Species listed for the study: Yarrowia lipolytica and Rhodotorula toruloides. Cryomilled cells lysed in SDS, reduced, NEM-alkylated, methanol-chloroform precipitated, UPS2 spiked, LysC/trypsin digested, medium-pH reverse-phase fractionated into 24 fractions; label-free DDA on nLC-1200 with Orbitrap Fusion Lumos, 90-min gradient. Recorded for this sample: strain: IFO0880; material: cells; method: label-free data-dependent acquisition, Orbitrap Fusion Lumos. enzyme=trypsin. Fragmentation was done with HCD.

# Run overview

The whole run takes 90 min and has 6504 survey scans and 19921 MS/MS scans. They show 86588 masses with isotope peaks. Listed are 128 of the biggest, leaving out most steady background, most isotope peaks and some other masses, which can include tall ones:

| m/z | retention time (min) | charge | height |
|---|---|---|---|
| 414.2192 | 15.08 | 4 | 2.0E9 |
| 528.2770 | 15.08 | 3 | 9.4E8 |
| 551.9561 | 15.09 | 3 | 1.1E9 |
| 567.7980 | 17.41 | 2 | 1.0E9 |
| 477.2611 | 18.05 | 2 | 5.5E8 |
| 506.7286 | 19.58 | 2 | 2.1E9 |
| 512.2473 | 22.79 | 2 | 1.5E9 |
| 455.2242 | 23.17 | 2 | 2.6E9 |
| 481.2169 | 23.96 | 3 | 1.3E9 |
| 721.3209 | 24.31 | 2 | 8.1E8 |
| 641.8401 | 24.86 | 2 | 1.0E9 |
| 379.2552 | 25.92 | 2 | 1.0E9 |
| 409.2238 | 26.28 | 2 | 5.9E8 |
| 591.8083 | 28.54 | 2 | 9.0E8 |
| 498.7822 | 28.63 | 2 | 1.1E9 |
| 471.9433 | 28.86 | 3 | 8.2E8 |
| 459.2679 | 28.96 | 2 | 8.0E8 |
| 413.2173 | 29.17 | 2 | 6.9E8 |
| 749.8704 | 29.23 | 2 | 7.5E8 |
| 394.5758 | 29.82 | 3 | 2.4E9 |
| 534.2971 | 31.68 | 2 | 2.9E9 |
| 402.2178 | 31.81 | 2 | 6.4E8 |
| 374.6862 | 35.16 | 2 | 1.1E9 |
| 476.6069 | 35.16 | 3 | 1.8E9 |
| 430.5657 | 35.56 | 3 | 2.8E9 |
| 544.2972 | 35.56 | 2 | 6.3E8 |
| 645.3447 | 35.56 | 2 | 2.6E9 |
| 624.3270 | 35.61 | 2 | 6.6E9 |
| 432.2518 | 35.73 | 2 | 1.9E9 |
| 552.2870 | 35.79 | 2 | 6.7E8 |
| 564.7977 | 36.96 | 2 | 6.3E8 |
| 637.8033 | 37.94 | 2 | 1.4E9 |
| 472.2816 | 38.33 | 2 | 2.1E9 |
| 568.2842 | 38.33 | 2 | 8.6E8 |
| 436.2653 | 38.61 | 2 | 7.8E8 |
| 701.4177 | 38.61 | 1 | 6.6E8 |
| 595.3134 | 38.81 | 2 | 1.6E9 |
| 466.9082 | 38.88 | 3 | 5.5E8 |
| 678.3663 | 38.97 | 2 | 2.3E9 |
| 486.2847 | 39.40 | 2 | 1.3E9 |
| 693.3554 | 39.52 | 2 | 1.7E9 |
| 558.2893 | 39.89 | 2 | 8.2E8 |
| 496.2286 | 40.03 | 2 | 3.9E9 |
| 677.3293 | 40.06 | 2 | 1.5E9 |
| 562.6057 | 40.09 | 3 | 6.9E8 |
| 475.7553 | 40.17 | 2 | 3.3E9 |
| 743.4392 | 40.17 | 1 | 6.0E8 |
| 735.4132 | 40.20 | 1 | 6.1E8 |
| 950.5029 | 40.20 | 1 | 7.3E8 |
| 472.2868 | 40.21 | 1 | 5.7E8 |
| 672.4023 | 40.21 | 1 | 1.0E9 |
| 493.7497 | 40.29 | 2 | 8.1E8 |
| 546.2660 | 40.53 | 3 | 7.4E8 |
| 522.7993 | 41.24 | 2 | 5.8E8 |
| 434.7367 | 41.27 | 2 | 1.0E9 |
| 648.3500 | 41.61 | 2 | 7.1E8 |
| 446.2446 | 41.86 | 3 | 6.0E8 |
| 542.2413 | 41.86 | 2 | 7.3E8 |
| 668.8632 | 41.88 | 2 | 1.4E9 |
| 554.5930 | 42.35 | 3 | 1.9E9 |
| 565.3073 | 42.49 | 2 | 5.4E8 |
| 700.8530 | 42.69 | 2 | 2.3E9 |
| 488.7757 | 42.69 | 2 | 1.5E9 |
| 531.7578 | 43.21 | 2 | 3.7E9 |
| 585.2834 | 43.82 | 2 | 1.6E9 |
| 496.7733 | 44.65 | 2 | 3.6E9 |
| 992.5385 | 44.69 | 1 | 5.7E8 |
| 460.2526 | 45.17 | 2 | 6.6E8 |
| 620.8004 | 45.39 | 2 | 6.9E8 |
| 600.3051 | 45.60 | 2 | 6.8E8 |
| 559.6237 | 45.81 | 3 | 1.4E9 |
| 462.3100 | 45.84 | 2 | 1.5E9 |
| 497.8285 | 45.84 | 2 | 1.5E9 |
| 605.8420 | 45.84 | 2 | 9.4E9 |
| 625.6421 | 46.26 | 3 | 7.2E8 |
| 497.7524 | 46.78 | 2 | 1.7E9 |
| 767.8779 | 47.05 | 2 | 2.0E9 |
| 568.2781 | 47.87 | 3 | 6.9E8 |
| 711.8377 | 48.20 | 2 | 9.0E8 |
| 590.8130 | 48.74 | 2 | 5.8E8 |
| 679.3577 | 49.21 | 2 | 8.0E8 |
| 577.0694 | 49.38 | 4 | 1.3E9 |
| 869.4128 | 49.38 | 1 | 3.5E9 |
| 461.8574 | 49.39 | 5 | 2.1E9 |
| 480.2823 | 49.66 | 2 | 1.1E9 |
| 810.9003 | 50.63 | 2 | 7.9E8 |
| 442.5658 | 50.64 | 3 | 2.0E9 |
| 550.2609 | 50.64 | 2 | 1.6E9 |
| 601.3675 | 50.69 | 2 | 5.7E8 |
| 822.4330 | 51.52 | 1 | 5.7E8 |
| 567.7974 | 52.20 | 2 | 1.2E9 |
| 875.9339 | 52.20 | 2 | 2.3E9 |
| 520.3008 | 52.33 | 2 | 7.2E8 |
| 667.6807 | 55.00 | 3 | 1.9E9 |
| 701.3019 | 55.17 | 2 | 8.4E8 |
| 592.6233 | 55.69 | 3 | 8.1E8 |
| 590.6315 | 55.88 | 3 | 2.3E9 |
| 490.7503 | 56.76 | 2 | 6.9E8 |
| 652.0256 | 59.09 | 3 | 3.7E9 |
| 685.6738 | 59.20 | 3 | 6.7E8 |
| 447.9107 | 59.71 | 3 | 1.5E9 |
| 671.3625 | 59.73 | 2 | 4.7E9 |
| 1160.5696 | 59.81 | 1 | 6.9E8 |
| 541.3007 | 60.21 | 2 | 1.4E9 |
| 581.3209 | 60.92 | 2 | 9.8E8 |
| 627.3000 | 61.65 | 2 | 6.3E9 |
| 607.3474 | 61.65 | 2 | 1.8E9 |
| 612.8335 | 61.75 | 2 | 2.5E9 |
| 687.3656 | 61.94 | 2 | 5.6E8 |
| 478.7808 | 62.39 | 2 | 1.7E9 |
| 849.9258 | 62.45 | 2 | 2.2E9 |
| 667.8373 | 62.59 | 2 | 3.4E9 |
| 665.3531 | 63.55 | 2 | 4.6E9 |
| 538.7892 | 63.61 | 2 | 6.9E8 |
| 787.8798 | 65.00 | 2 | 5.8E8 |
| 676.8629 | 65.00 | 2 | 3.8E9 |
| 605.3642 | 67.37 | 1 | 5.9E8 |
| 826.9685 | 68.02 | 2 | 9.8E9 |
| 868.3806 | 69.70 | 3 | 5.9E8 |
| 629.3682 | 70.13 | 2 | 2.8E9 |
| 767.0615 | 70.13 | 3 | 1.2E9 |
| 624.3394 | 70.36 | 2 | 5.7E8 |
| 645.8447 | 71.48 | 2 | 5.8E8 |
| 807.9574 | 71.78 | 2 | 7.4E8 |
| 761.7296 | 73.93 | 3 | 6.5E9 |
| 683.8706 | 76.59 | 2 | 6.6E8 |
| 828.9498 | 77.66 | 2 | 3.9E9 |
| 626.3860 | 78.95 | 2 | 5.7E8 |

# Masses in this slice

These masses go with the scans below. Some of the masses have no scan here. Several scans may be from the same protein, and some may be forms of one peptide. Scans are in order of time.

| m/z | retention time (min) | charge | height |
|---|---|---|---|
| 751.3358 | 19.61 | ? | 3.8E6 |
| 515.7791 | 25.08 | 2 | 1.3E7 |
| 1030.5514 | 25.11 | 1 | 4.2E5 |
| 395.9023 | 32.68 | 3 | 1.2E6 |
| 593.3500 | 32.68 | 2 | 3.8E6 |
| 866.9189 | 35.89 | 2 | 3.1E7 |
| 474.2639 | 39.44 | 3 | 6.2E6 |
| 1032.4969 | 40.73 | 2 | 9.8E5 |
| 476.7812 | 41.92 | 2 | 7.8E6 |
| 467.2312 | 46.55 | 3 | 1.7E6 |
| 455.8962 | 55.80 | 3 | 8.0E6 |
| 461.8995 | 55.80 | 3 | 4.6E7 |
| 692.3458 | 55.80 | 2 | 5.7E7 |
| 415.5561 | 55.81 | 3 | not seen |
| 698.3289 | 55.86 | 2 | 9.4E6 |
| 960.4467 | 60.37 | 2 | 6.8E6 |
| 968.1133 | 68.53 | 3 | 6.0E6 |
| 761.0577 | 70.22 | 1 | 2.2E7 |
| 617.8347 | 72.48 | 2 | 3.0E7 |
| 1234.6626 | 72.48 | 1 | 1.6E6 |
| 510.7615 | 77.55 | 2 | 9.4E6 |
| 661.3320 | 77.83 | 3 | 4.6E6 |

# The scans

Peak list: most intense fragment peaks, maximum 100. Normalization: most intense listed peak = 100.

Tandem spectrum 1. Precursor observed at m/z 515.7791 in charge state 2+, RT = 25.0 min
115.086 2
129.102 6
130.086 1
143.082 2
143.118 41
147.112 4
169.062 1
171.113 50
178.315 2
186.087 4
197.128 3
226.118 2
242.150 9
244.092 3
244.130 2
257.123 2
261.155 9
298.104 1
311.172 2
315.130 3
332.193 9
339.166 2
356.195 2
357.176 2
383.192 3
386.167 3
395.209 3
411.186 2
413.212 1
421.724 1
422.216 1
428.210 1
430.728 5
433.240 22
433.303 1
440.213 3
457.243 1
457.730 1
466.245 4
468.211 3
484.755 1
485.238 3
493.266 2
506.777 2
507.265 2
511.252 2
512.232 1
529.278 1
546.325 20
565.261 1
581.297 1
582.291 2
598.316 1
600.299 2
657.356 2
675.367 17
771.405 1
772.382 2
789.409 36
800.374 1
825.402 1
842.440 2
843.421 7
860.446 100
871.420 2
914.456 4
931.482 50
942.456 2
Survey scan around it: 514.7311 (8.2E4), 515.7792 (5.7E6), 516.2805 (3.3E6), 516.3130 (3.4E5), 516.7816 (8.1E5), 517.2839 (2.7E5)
Labelled peaks: y1+ +K 147.112; y2+ +N 261.155; y3+ +A 332.193; y4+ +T 433.240; y5+ +L 546.325; y6+ +E 675.367; y7+ +N 789.409; y7++ 395.209; y8+ +A 860.446; y8++ 430.728; y9+ +A 931.482; y9++ 466.245; b2+ +VA 171.113; b3+ +A 242.150; b4+ +N 356.195; b5+ +E 485.238; b6+ +L 598.316; y1-H2O+ 129.102; y1-NH3+ 130.086; y2-NH3+ 244.130; y6-H2O+ 657.356; y7-H2O+ 771.405; y7-NH3+ 772.382; y8-H2O+ 842.440; y8-NH3+ 843.421; y8-H2O++ 421.724; y8-NH3++ 422.216; y9-NH3+ 914.456; y9-H2O++ 457.243; y9-NH3++ 457.730; b4-NH3+ 339.166; b5-NH3+ 468.211; b6-NH3+ 581.297; a2+ 143.118; parent-H2O++ 506.777; parent-NH3++ 507.265; internal-AA-CO 115.086; internal-AA 143.082; internal-AN 186.087; internal-NE 244.092; internal-AAN 257.123; internal-ANE 315.130; internal-NEL 357.176; internal-AANE 386.167; internal-ANEL 428.210
Call: VAANELTANK
How sure: 0.99

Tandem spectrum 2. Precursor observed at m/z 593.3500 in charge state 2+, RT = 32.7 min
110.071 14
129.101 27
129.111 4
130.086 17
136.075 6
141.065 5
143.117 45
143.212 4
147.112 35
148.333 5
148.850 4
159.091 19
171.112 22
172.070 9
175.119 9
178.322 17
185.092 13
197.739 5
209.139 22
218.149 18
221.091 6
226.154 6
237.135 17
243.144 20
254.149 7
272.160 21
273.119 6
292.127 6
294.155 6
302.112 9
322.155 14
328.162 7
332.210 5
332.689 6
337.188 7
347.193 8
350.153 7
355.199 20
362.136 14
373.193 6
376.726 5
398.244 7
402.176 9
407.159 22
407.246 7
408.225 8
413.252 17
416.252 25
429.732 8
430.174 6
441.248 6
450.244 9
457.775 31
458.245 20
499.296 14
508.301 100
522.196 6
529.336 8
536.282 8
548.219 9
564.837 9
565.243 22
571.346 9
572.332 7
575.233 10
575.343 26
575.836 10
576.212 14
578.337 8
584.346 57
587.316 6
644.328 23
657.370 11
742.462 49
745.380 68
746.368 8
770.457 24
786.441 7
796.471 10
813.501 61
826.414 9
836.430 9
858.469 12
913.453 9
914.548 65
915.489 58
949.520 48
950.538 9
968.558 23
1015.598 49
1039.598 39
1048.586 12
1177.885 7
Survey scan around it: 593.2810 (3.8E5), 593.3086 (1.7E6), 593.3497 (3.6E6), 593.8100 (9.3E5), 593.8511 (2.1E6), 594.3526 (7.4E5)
Labelled peaks: y1+ +K 147.112; y2+ +A 218.149; y4+ +PT 416.252; y5+ +L 529.336; y7+ +GR 742.462; y8+ +A 813.501; y8++ 407.246; y9+ +T 914.548; y9++ 457.775; y10+ +T 1015.598; y10++ 508.301; y11++ +L 564.837; b2+ +GL 171.112; b3+ +T 272.160; b7+ 657.370; b8+ +L 770.457; b10+ +PT 968.558; b11+ +A 1039.598; y1-H2O+ 129.101; y1-NH3+ 130.086; y4-H2O+ 398.244; y8-NH3+ 796.471; y10-H2O++ 499.296; b3-H2O+ 254.149; b4-H2O+ 355.199; b8-H2O++ 376.726; b10-H2O+ 950.538; a2+ 143.117; parent-H2O++ 584.346
Call: GLTTAGRLPTAK
How sure: 0.99

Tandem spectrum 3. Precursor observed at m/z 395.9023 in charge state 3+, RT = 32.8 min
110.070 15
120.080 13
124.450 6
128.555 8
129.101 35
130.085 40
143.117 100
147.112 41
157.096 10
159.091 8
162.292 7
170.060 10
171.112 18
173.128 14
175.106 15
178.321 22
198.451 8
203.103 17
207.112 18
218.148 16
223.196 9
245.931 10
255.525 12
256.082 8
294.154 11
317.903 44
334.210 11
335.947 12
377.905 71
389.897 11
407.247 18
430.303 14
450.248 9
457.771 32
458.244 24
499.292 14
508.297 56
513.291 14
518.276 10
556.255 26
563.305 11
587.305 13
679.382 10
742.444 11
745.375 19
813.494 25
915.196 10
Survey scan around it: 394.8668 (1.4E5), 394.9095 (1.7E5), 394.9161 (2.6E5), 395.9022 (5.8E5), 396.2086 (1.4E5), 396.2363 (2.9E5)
The same neutral mass as scan 2, at another charge and at about the same time. The peaks in common include scan 2's b2+, y1+, y2+, y8+, y8++, y9++ and y10++.
Labelled peaks: y1+ +K 147.112; y2+ +A 218.148; y7+ 742.444; y8+ +A 813.494; y8++ 407.247; y9++ +T 457.771; y10++ +T 508.297; b2+ +GL 171.112; y1-H2O+ 129.101; y1-NH3+ 130.085; y6-H2O++ 334.210; y10-H2O++ 499.292; a2+ 143.117; parent-H2O+++ 389.897; internal-TT-CO 175.106; internal-TT 203.103
Call: GLTTAGRLPTAK
How sure: 0.99

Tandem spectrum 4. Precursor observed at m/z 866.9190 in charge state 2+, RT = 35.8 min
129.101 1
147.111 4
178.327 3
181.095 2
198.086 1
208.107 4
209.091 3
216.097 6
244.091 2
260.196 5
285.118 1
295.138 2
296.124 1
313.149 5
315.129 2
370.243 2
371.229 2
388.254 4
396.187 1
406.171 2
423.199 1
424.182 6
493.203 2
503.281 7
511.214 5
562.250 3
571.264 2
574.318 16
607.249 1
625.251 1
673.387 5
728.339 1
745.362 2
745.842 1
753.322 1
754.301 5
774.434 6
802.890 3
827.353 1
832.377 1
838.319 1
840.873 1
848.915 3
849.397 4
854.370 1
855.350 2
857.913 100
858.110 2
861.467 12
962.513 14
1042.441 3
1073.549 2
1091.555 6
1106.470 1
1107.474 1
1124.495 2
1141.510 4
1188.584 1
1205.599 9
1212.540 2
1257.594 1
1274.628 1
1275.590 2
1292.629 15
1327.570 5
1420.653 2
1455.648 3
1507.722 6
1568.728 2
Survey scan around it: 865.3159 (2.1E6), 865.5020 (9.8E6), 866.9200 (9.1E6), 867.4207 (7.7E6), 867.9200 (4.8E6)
Labelled peaks: y1+ +K 147.111; y2+ +L 260.196; y3+ +Q 388.254; y4+ +D 503.281; y5+ +A 574.318; y6+ +V 673.387; y7+ +T 774.434; y8+ +S 861.467; y9+ +T 962.513; y10+ +E 1091.555; y11+ +N 1205.599; y12+ +S 1292.629; y14+ +SQ 1507.722; y15++ +P 802.890; b3+ +QPS 313.149; y1-H2O+ 129.101; y3-H2O+ 370.243; y3-NH3+ 371.229; y10-H2O+ 1073.549; y12-H2O+ 1274.628; y14-H2O++ 745.362; b2-H2O+ 208.107; b2-NH3+ 209.091; b3-H2O+ 295.138; b3-NH3+ 296.124; b4-H2O+ 423.199; b4-NH3+ 424.182; b5-NH3+ 511.214; b6-NH3+ 625.251; b7-NH3+ 754.301; b8-NH3+ 855.350; b10-H2O+ 1042.441; b11-H2O+ 1141.510; b12-H2O+ 1212.540; b13-H2O+ 1327.570; b15-H2O+ 1568.728; parent-H2O++ 857.913; internal-SQ-H2O 198.086; internal-SQ 216.097; internal-NE 244.091; internal-ADQ 315.129
Call: QPSQSNETSTVADQLK
How sure: 0.99

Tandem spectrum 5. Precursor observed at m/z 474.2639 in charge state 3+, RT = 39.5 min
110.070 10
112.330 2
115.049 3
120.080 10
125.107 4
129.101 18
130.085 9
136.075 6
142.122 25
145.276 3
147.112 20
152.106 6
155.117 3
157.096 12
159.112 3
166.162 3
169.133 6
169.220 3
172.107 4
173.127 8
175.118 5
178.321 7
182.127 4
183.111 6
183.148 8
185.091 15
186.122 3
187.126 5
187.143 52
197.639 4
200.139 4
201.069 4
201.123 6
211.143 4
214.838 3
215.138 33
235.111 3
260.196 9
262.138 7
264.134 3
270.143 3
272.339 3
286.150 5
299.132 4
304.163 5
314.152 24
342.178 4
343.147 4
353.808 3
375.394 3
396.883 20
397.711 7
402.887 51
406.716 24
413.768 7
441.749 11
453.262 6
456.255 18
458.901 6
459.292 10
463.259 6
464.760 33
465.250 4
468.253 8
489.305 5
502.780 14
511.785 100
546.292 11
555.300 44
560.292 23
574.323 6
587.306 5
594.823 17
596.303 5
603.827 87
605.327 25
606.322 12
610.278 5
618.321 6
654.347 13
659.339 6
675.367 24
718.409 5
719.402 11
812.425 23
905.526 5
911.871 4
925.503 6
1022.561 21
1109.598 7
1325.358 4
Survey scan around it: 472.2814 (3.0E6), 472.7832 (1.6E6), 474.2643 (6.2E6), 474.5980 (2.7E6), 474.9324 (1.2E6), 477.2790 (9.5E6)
Labelled peaks: y1+ +K 147.112; y2+ +L 260.196; y4+ +AQ 459.292; y5+ +D 574.323; y6+ +T 675.367; y7+ +H 812.425; y7++ 406.716; y8+ +L 925.503; y8++ 463.259; y9+ +P 1022.561; y9++ 511.785; y10+ +S 1109.598; y10++ 555.300; y11++ +P 603.827; y11+++ 402.887; y12++ +T 654.347; b2+ +IT 215.138; y1-H2O+ 129.101; y1-NH3+ 130.085; y7-H2O++ 397.711; y9-H2O++ 502.780; y10-H2O++ 546.292; y11-H2O++ 594.823; a2+ 187.143; internal-PS-CO 157.096; internal-PL-CO 183.148; internal-PS 185.091; internal-PL 211.143; imm H 110.070
Call: ITPSPLHTDAQLK
How sure: 0.99

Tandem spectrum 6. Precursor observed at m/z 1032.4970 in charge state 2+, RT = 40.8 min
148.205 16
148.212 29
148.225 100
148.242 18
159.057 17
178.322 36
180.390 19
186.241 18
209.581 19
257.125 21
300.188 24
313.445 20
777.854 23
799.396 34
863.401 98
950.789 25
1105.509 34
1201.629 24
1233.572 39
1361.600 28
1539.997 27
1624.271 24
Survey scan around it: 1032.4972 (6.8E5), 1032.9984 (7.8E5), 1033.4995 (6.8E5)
Labelled peaks: y9+ 863.401; y11+ +NQ 1105.509; y12+ +Q 1233.572; y13+ +Q 1361.600; b3+ +SLV 300.188
Call: SLVFQQQQNQPSSAAM[+15.9949]GAR
How sure: 0.90

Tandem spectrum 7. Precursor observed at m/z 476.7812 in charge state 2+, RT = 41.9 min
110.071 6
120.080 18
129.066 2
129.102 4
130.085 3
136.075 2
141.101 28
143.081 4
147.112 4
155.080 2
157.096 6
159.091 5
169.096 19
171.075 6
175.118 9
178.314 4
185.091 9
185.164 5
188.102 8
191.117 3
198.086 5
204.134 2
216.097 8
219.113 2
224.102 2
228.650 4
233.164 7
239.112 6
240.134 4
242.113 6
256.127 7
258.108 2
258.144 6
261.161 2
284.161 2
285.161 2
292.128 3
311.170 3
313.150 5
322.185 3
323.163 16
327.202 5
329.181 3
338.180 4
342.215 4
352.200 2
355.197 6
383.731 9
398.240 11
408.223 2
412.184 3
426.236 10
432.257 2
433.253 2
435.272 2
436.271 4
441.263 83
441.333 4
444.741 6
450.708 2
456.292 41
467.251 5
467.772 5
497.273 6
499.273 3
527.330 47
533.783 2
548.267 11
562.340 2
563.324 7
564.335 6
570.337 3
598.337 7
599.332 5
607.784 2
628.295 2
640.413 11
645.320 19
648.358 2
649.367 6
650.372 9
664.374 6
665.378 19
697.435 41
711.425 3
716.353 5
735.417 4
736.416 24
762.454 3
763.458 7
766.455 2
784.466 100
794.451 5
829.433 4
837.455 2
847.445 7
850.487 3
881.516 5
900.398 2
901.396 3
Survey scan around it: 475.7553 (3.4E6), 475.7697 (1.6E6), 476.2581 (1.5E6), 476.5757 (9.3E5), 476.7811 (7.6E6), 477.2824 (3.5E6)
Labelled peaks: y1+ +R 175.118; y4+ +PLA 456.292; y5+ +A 527.330; y6+ +L 640.413; y7+ +G 697.435; y8+ +S 784.466; y9+ +P 881.516; y9++ 441.263; b2+ +AP 169.096; b3+ +S 256.127; b4+ +G 313.150; b5+ +L 426.236; b6+ +A 497.273; y3-NH3+ 342.215; y8-H2O+ 766.455; y8-H2O++ 383.731; y9-H2O++ 432.257; b5-H2O+ 408.223; a2+ 141.101; a5+ 398.240; parent-H2O++ 467.772; internal-PS-CO 157.096; internal-PS 185.091; internal-PSG-H2O 224.102; internal-SGL-H2O 240.134; internal-PSG 242.113; internal-SGL 258.144; internal-SGLA 329.181; internal-PSGL 355.197
Call: APSGLAPLAR
How sure: 0.99

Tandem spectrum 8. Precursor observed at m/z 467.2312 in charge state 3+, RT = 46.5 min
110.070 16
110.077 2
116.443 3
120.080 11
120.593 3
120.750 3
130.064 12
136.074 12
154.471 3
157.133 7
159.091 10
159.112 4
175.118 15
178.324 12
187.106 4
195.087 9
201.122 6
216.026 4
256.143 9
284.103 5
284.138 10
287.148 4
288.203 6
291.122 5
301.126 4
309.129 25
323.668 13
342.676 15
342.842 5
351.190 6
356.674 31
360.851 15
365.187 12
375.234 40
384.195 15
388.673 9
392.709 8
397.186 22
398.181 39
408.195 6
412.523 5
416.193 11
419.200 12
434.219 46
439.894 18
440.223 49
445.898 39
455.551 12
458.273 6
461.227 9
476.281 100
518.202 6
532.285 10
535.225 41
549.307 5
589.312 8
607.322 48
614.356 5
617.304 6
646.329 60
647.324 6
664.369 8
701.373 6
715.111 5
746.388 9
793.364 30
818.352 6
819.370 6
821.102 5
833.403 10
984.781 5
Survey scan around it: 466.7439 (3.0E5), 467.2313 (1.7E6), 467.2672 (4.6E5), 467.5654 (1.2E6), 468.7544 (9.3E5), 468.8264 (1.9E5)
Labelled peaks: y1+ +R 175.118; y2+ +L 288.203; y3+ +S 375.234; y4+ +T 476.281; y5+ +M 607.322; b3+ +FRD 419.200; b4+ +L 532.285; b5+ +N 646.329; b5++ 323.668; b6+ +M[+15.9949] 793.364; b6++ 397.186; y4-H2O+ 458.273; y5-H2O+ 589.312; b2-NH3+ 287.148; b6-NH3++ 388.673; parent-CH4SO+++ 445.898; parent-H2O+++ 461.227; imm F 120.080
Call: FRDLNM[+15.9949]MTSLR
How sure: 0.99

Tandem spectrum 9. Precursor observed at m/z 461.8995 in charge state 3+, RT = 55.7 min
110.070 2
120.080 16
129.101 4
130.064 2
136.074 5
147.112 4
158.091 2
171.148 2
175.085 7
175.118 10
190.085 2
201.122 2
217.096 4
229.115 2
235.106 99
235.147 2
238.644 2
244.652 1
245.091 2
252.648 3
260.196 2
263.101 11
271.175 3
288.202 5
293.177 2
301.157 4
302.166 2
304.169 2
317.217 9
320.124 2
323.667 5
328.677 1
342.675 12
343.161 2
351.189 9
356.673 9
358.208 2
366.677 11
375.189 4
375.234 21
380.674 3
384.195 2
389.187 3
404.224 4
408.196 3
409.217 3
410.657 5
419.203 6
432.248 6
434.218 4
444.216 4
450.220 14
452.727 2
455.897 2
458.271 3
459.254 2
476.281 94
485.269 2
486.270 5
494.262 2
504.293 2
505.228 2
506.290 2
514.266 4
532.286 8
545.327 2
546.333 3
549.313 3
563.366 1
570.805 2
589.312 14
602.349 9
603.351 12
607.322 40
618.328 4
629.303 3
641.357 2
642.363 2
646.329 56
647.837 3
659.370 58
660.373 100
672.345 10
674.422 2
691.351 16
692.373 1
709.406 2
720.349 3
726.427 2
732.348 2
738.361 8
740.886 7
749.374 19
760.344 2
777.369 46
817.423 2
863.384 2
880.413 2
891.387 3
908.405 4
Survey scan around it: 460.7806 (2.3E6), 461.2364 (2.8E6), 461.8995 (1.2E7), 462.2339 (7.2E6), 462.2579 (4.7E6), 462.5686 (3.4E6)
Relative to scan 8, this peptide measures about 16.00 Da lighter. Recurring here: that scan's b4+, b5+, b5++, y1+, y2+, y3+, y4+ and y5+. Shifted by that mass, divided by the ion's charge: scan 8's b6+ to 777.369, b6++ to 389.187.
Labelled peaks: y1+ +R 175.118; y2+ +L 288.202; y3+ +S 375.234; y4+ +T 476.281; y4++ 238.644; y5+ +M 607.322; y6+ +M 738.361; b3+ +FRD 419.203; b4+ +L 532.286; b5+ +N 646.329; b5++ 323.667; b6+ +M 777.369; b6++ 389.187; b7+ +M 908.405; b8++ +T 505.228; y1-NH3+ 158.091; y2-NH3+ 271.175; y3-NH3+ 358.208; y4-H2O+ 458.271; y4-NH3+ 459.254; y5-H2O+ 589.312; y6-H2O+ 720.349; b5-NH3+ 629.303; b6-NH3+ 760.344; b6-NH3++ 380.674; b7-NH3+ 891.387; a4+ 504.293; a6+ 749.374; a7+ 880.413; parent-H2O+++ 455.897; internal-MTS 320.124; internal-DLN 343.161; imm F 120.080
Call: FRDLNMMTSLR
How sure: 0.99

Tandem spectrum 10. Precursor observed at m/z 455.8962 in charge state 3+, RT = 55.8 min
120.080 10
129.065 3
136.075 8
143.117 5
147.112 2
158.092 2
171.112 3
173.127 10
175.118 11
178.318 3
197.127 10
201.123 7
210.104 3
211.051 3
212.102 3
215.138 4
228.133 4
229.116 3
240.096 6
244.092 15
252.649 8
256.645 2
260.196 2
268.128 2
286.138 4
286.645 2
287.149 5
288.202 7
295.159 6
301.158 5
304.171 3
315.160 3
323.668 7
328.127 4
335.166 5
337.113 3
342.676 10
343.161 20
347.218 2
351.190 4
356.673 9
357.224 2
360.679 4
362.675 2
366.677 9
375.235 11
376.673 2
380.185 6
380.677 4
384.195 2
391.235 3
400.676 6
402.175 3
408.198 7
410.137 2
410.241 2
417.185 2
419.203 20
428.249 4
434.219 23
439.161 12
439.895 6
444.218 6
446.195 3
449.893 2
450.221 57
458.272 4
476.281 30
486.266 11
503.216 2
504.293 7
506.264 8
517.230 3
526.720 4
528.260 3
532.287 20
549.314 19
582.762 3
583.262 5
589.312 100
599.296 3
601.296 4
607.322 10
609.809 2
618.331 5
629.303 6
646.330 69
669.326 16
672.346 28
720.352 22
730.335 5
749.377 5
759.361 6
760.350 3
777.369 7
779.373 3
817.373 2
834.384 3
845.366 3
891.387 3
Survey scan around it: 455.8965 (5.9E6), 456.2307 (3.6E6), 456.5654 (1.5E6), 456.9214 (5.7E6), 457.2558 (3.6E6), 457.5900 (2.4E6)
Labelled peaks: y1+ +R 175.118; y2+ +L 288.202; y3+ +S 375.235; y4+ +T[-18.0106] 458.272; y5+ +M 589.312; y5++ 295.159; y6+ +M 720.352; y6++ 360.679; y10++ 609.809; b3+ +FRD 419.203; b3++ 210.104; b4+ +L 532.287; b5+ +N 646.330; b5++ 323.668; b6+ +M 777.369; y1-NH3+ 158.092; y3-H2O+ 357.224; y5-NH3++ 286.645; y7-NH3+ 817.373; y10-NH3++ 601.296; b2-NH3+ 287.149; b3-NH3+ 402.175; b5-NH3+ 629.303; b6-H2O+ 759.361; b6-NH3+ 760.350; b6-H2O++ 380.185; b6-NH3++ 380.677; b7-NH3+ 891.387; b7-NH3++ 446.195; a4+ 504.293; a5+ 618.331; a6+ 749.377; parent-H2O+++ 449.893; parent-NH3+++ 450.221; internal-SL-CO 173.127; internal-SL 201.123; internal-LN 228.133; internal-DL 229.116; internal-DLN 343.161; imm F 120.080
Call: FRDLNMMT[-18.0106]SLR
How sure: 0.50

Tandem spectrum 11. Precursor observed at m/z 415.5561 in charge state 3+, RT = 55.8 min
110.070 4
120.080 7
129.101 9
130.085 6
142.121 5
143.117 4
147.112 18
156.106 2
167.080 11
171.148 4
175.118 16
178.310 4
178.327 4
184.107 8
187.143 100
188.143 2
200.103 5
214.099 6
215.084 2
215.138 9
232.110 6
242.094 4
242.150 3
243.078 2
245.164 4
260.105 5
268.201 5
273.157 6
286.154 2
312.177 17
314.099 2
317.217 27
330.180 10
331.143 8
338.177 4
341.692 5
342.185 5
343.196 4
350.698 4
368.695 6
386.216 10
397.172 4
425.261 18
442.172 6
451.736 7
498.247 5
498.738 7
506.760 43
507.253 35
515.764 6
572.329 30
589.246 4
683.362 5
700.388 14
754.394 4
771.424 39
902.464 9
Labelled peaks: y1+ +R 175.118; y2+ +H 312.177; y3+ +L 425.261; y4+ +F 572.329; y5+ +Q 700.388; y5++ 350.698; y6+ +A 771.424; y6++ 386.216; y7+ +M 902.464; y7++ 451.736; y8++ +Q 515.764; b2+ +TI 215.138; b3+ +Q 343.196; y5-NH3+ 683.362; y5-NH3++ 342.185; y6-NH3+ 754.394; y8-NH3++ 507.253; a2+ 187.143; internal-AQ 200.103; internal-QM-CO 232.110; internal-IQ 242.150; internal-QM 260.105; internal-QMA 331.143; imm H 110.070; imm F 120.080
Call: TIQMAQFLHR
How sure: 0.99

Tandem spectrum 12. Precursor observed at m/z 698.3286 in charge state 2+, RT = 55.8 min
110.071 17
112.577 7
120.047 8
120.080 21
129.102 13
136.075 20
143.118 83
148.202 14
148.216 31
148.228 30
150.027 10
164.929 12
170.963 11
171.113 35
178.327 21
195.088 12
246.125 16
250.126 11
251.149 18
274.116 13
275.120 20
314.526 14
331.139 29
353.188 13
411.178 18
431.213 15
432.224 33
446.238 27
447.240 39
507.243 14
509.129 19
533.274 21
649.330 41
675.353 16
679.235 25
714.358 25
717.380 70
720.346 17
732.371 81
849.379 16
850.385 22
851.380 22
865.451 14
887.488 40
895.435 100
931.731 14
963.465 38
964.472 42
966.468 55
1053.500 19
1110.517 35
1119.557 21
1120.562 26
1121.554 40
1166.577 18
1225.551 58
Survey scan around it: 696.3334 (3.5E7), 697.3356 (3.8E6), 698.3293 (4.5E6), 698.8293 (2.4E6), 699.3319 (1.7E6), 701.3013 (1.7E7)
Labelled peaks: y3+ +HLY 432.224; y4+ +T 533.274; y6+ +AA 675.353; y7+ +G 732.371; y8+ +Y 895.435; y9+ +A 966.468; y10+ +S 1053.500; y11+ +G 1110.517; y12+ +D 1225.551; b2+ +GL 171.113; y7-H2O+ 714.358; a2+ 143.118; imm H 110.071; imm Y 136.075
Call: GLDGSAYGAATHLY
How sure: 0.99

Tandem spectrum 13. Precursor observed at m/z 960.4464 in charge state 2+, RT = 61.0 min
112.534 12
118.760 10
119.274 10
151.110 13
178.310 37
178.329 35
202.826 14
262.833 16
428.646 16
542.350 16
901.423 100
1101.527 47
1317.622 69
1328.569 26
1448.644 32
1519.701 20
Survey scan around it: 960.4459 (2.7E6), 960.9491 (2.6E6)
Labelled peaks: y7+ 901.423; y9+ +SL 1101.527; y11+ +SE 1317.622; y12+ +M 1448.644; y13+ +A 1519.701
Call: LASEAMSESLPLEEEER
How sure: 0.90

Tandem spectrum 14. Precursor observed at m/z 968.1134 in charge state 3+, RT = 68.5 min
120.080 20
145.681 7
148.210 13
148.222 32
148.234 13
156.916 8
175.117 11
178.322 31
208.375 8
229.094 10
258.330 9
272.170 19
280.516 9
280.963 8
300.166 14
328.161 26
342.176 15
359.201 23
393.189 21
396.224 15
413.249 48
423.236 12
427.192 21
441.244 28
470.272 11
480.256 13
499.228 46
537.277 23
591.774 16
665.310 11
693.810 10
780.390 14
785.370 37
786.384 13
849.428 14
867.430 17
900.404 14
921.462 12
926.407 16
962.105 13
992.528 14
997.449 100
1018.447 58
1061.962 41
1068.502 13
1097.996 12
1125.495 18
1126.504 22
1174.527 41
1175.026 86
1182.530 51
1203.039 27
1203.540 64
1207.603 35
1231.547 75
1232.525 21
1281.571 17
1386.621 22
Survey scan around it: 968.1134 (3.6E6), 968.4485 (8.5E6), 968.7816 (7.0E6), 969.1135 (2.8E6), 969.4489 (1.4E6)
Labelled peaks: no ion series assigned
Call: unknown

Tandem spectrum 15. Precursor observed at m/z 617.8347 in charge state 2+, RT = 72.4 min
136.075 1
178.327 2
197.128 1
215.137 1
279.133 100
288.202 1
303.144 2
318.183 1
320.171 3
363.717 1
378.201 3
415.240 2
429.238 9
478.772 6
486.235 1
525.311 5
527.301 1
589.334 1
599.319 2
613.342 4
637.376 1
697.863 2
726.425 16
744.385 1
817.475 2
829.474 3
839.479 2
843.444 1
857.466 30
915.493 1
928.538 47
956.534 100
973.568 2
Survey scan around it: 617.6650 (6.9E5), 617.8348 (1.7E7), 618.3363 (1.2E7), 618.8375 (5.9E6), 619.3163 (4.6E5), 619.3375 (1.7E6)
Labelled peaks: y2+ +PY 279.133; y3+ +V 378.201; y8+ 915.493; b2+ +YR 320.171; b5+ +PPV 613.342; b6+ +I 726.425; b6++ 363.717; b7+ +M 857.466; b7++ 429.238; b8+ +V 956.534; b8++ 478.772; b9++ +P 527.301; b2-NH3+ 303.144; a7+ 829.474; a8+ 928.538; internal-PV 197.128; internal-PPVIMV 637.376; imm Y 136.075
Call: YRPPVIMVPY
How sure: 0.99

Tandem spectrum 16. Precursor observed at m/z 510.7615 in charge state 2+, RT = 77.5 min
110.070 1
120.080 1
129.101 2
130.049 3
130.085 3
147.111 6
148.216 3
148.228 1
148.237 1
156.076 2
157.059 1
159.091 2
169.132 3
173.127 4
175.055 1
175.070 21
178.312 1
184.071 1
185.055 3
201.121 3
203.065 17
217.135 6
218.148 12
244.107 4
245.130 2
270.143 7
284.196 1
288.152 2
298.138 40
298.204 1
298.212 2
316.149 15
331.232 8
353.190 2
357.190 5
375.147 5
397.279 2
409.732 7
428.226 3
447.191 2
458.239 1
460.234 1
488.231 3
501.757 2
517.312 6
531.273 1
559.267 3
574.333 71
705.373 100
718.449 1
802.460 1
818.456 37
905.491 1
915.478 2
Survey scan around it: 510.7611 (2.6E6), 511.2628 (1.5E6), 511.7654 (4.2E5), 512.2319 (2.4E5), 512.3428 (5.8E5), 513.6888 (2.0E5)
Labelled peaks: y1+ +K 147.111; y2+ +A 218.148; y3+ +L 331.232; y4+ +W 517.312; y5+ +G 574.333; y6+ +M 705.373; y6++ 353.190; y7+ +L 818.456; y7++ 409.732; y8+ +S 905.491; b2+ +DS 203.065; b3+ +L 316.149; b4+ +M 447.191; y1-H2O+ 129.101; y1-NH3+ 130.085; y2-NH3+ 201.121; b2-H2O+ 185.055; b3-H2O+ 298.138; a2+ 175.070; a3+ 288.152; parent-H2O++ 501.757; internal-LM-CO 217.135; internal-GW 244.107; internal-LM 245.130; internal-GWL 357.190; internal-MGW 375.147; internal-GWLA 428.226; internal-LMGW 488.231; imm W 159.091
Call: DSLMGWLAK
How sure: 0.99

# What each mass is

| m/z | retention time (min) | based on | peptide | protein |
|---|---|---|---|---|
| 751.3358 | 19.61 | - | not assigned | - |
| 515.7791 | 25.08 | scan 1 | VAANELTANK | Transcription factor BYE1 (A0A2T0A0A4) |
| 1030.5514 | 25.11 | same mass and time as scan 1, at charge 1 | VAANELTANK | Transcription factor BYE1 (A0A2T0A0A4) |
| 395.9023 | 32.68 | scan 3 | GLTTAGRLPTAK | Transcription factor BYE1 (A0A2T0A0A4) |
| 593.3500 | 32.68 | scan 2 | GLTTAGRLPTAK | Transcription factor BYE1 (A0A2T0A0A4) |
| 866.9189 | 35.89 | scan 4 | QPSQSNETSTVADQLK | RNA helicase (A0A0K3CK05) |
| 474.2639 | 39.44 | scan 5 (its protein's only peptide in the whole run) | ITPSPLHTDAQLK | 5-aminolevulinate synthase (A0A0K3CB84) (rests on one peptide) |
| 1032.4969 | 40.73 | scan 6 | SLVFQQQQNQPSSAAM[+15.9949]GAR | RNA helicase (A0A0K3CK05) |
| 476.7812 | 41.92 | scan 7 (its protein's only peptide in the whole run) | APSGLAPLAR | Proteophosphoglycan ppg4 (A0A2T0A579) (rests on one peptide) |
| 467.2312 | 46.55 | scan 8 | FRDLNM[+15.9949]MTSLR | sterol 22-desaturase (A0A2S9ZWG3) |
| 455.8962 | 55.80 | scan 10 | FRDLNMMT[-18.0106]SLR (only a guess) | sterol 22-desaturase (A0A2S9ZWG3), if the peptide is right |
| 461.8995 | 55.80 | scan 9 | FRDLNMMTSLR | sterol 22-desaturase (A0A2S9ZWG3) |
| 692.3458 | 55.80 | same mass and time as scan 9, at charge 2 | FRDLNMMTSLR | sterol 22-desaturase (A0A2S9ZWG3) |
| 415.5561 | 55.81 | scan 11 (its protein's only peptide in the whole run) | TIQMAQFLHR | BY PROTMAP: gi|472587554|gb|EMS25050.1| optic atrophy 3-like family protein [Rhodosporidium toruloides NP11] gi|647398602|emb|CDR42649.1| RHTO0S07e02564g1_1 [Rhodosporidium toruloides] (A0A0K3CKT2) (rests on one peptide) |
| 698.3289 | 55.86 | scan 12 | GLDGSAYGAATHLY | Armadillo-type fold (A0A0K3CJL9) |
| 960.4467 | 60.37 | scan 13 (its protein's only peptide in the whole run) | LASEAMSESLPLEEEER | 3'(2'),5'-bisphosphate nucleotidase (A0A0K3CNG3) (rests on one peptide) |
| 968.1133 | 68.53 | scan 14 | not assigned | - |
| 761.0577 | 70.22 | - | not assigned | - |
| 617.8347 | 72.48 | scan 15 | YRPPVIMVPY | sterol 22-desaturase (A0A2S9ZWG3) |
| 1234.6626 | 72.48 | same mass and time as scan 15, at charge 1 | YRPPVIMVPY | sterol 22-desaturase (A0A2S9ZWG3) |
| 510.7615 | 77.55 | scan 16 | DSLMGWLAK | Armadillo-type fold (A0A0K3CJL9) |
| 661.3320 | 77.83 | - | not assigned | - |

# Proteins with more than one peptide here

- Scans 1, 2 and 3: 2 peptides of Transcription factor BYE1 (AAT19DRAFT_10298, A0A2T0A0A4). These scans cover residues 625-634 and 928-939 of its 1275 residues.
- Scans 4 and 6: 2 peptides of RNA helicase (FGENESH: predicted gene_6.329, A0A0K3CK05). These scans cover residues 311-329 and 401-416 of its 1057 residues.
- Scans 8, 9 and 15: 2 peptides of sterol 22-desaturase (AAT19DRAFT_11716, A0A2S9ZWG3). These scans cover residues 199-209 and 377-386 of its 514 residues. Scan 10 may belong here too.
- Scans 12 and 16: 2 peptides of Armadillo-type fold (FGENESH: predicted gene_11.226, A0A0K3CJL9). These scans cover residues 100-108 and 1046-1059 of its 1059 residues.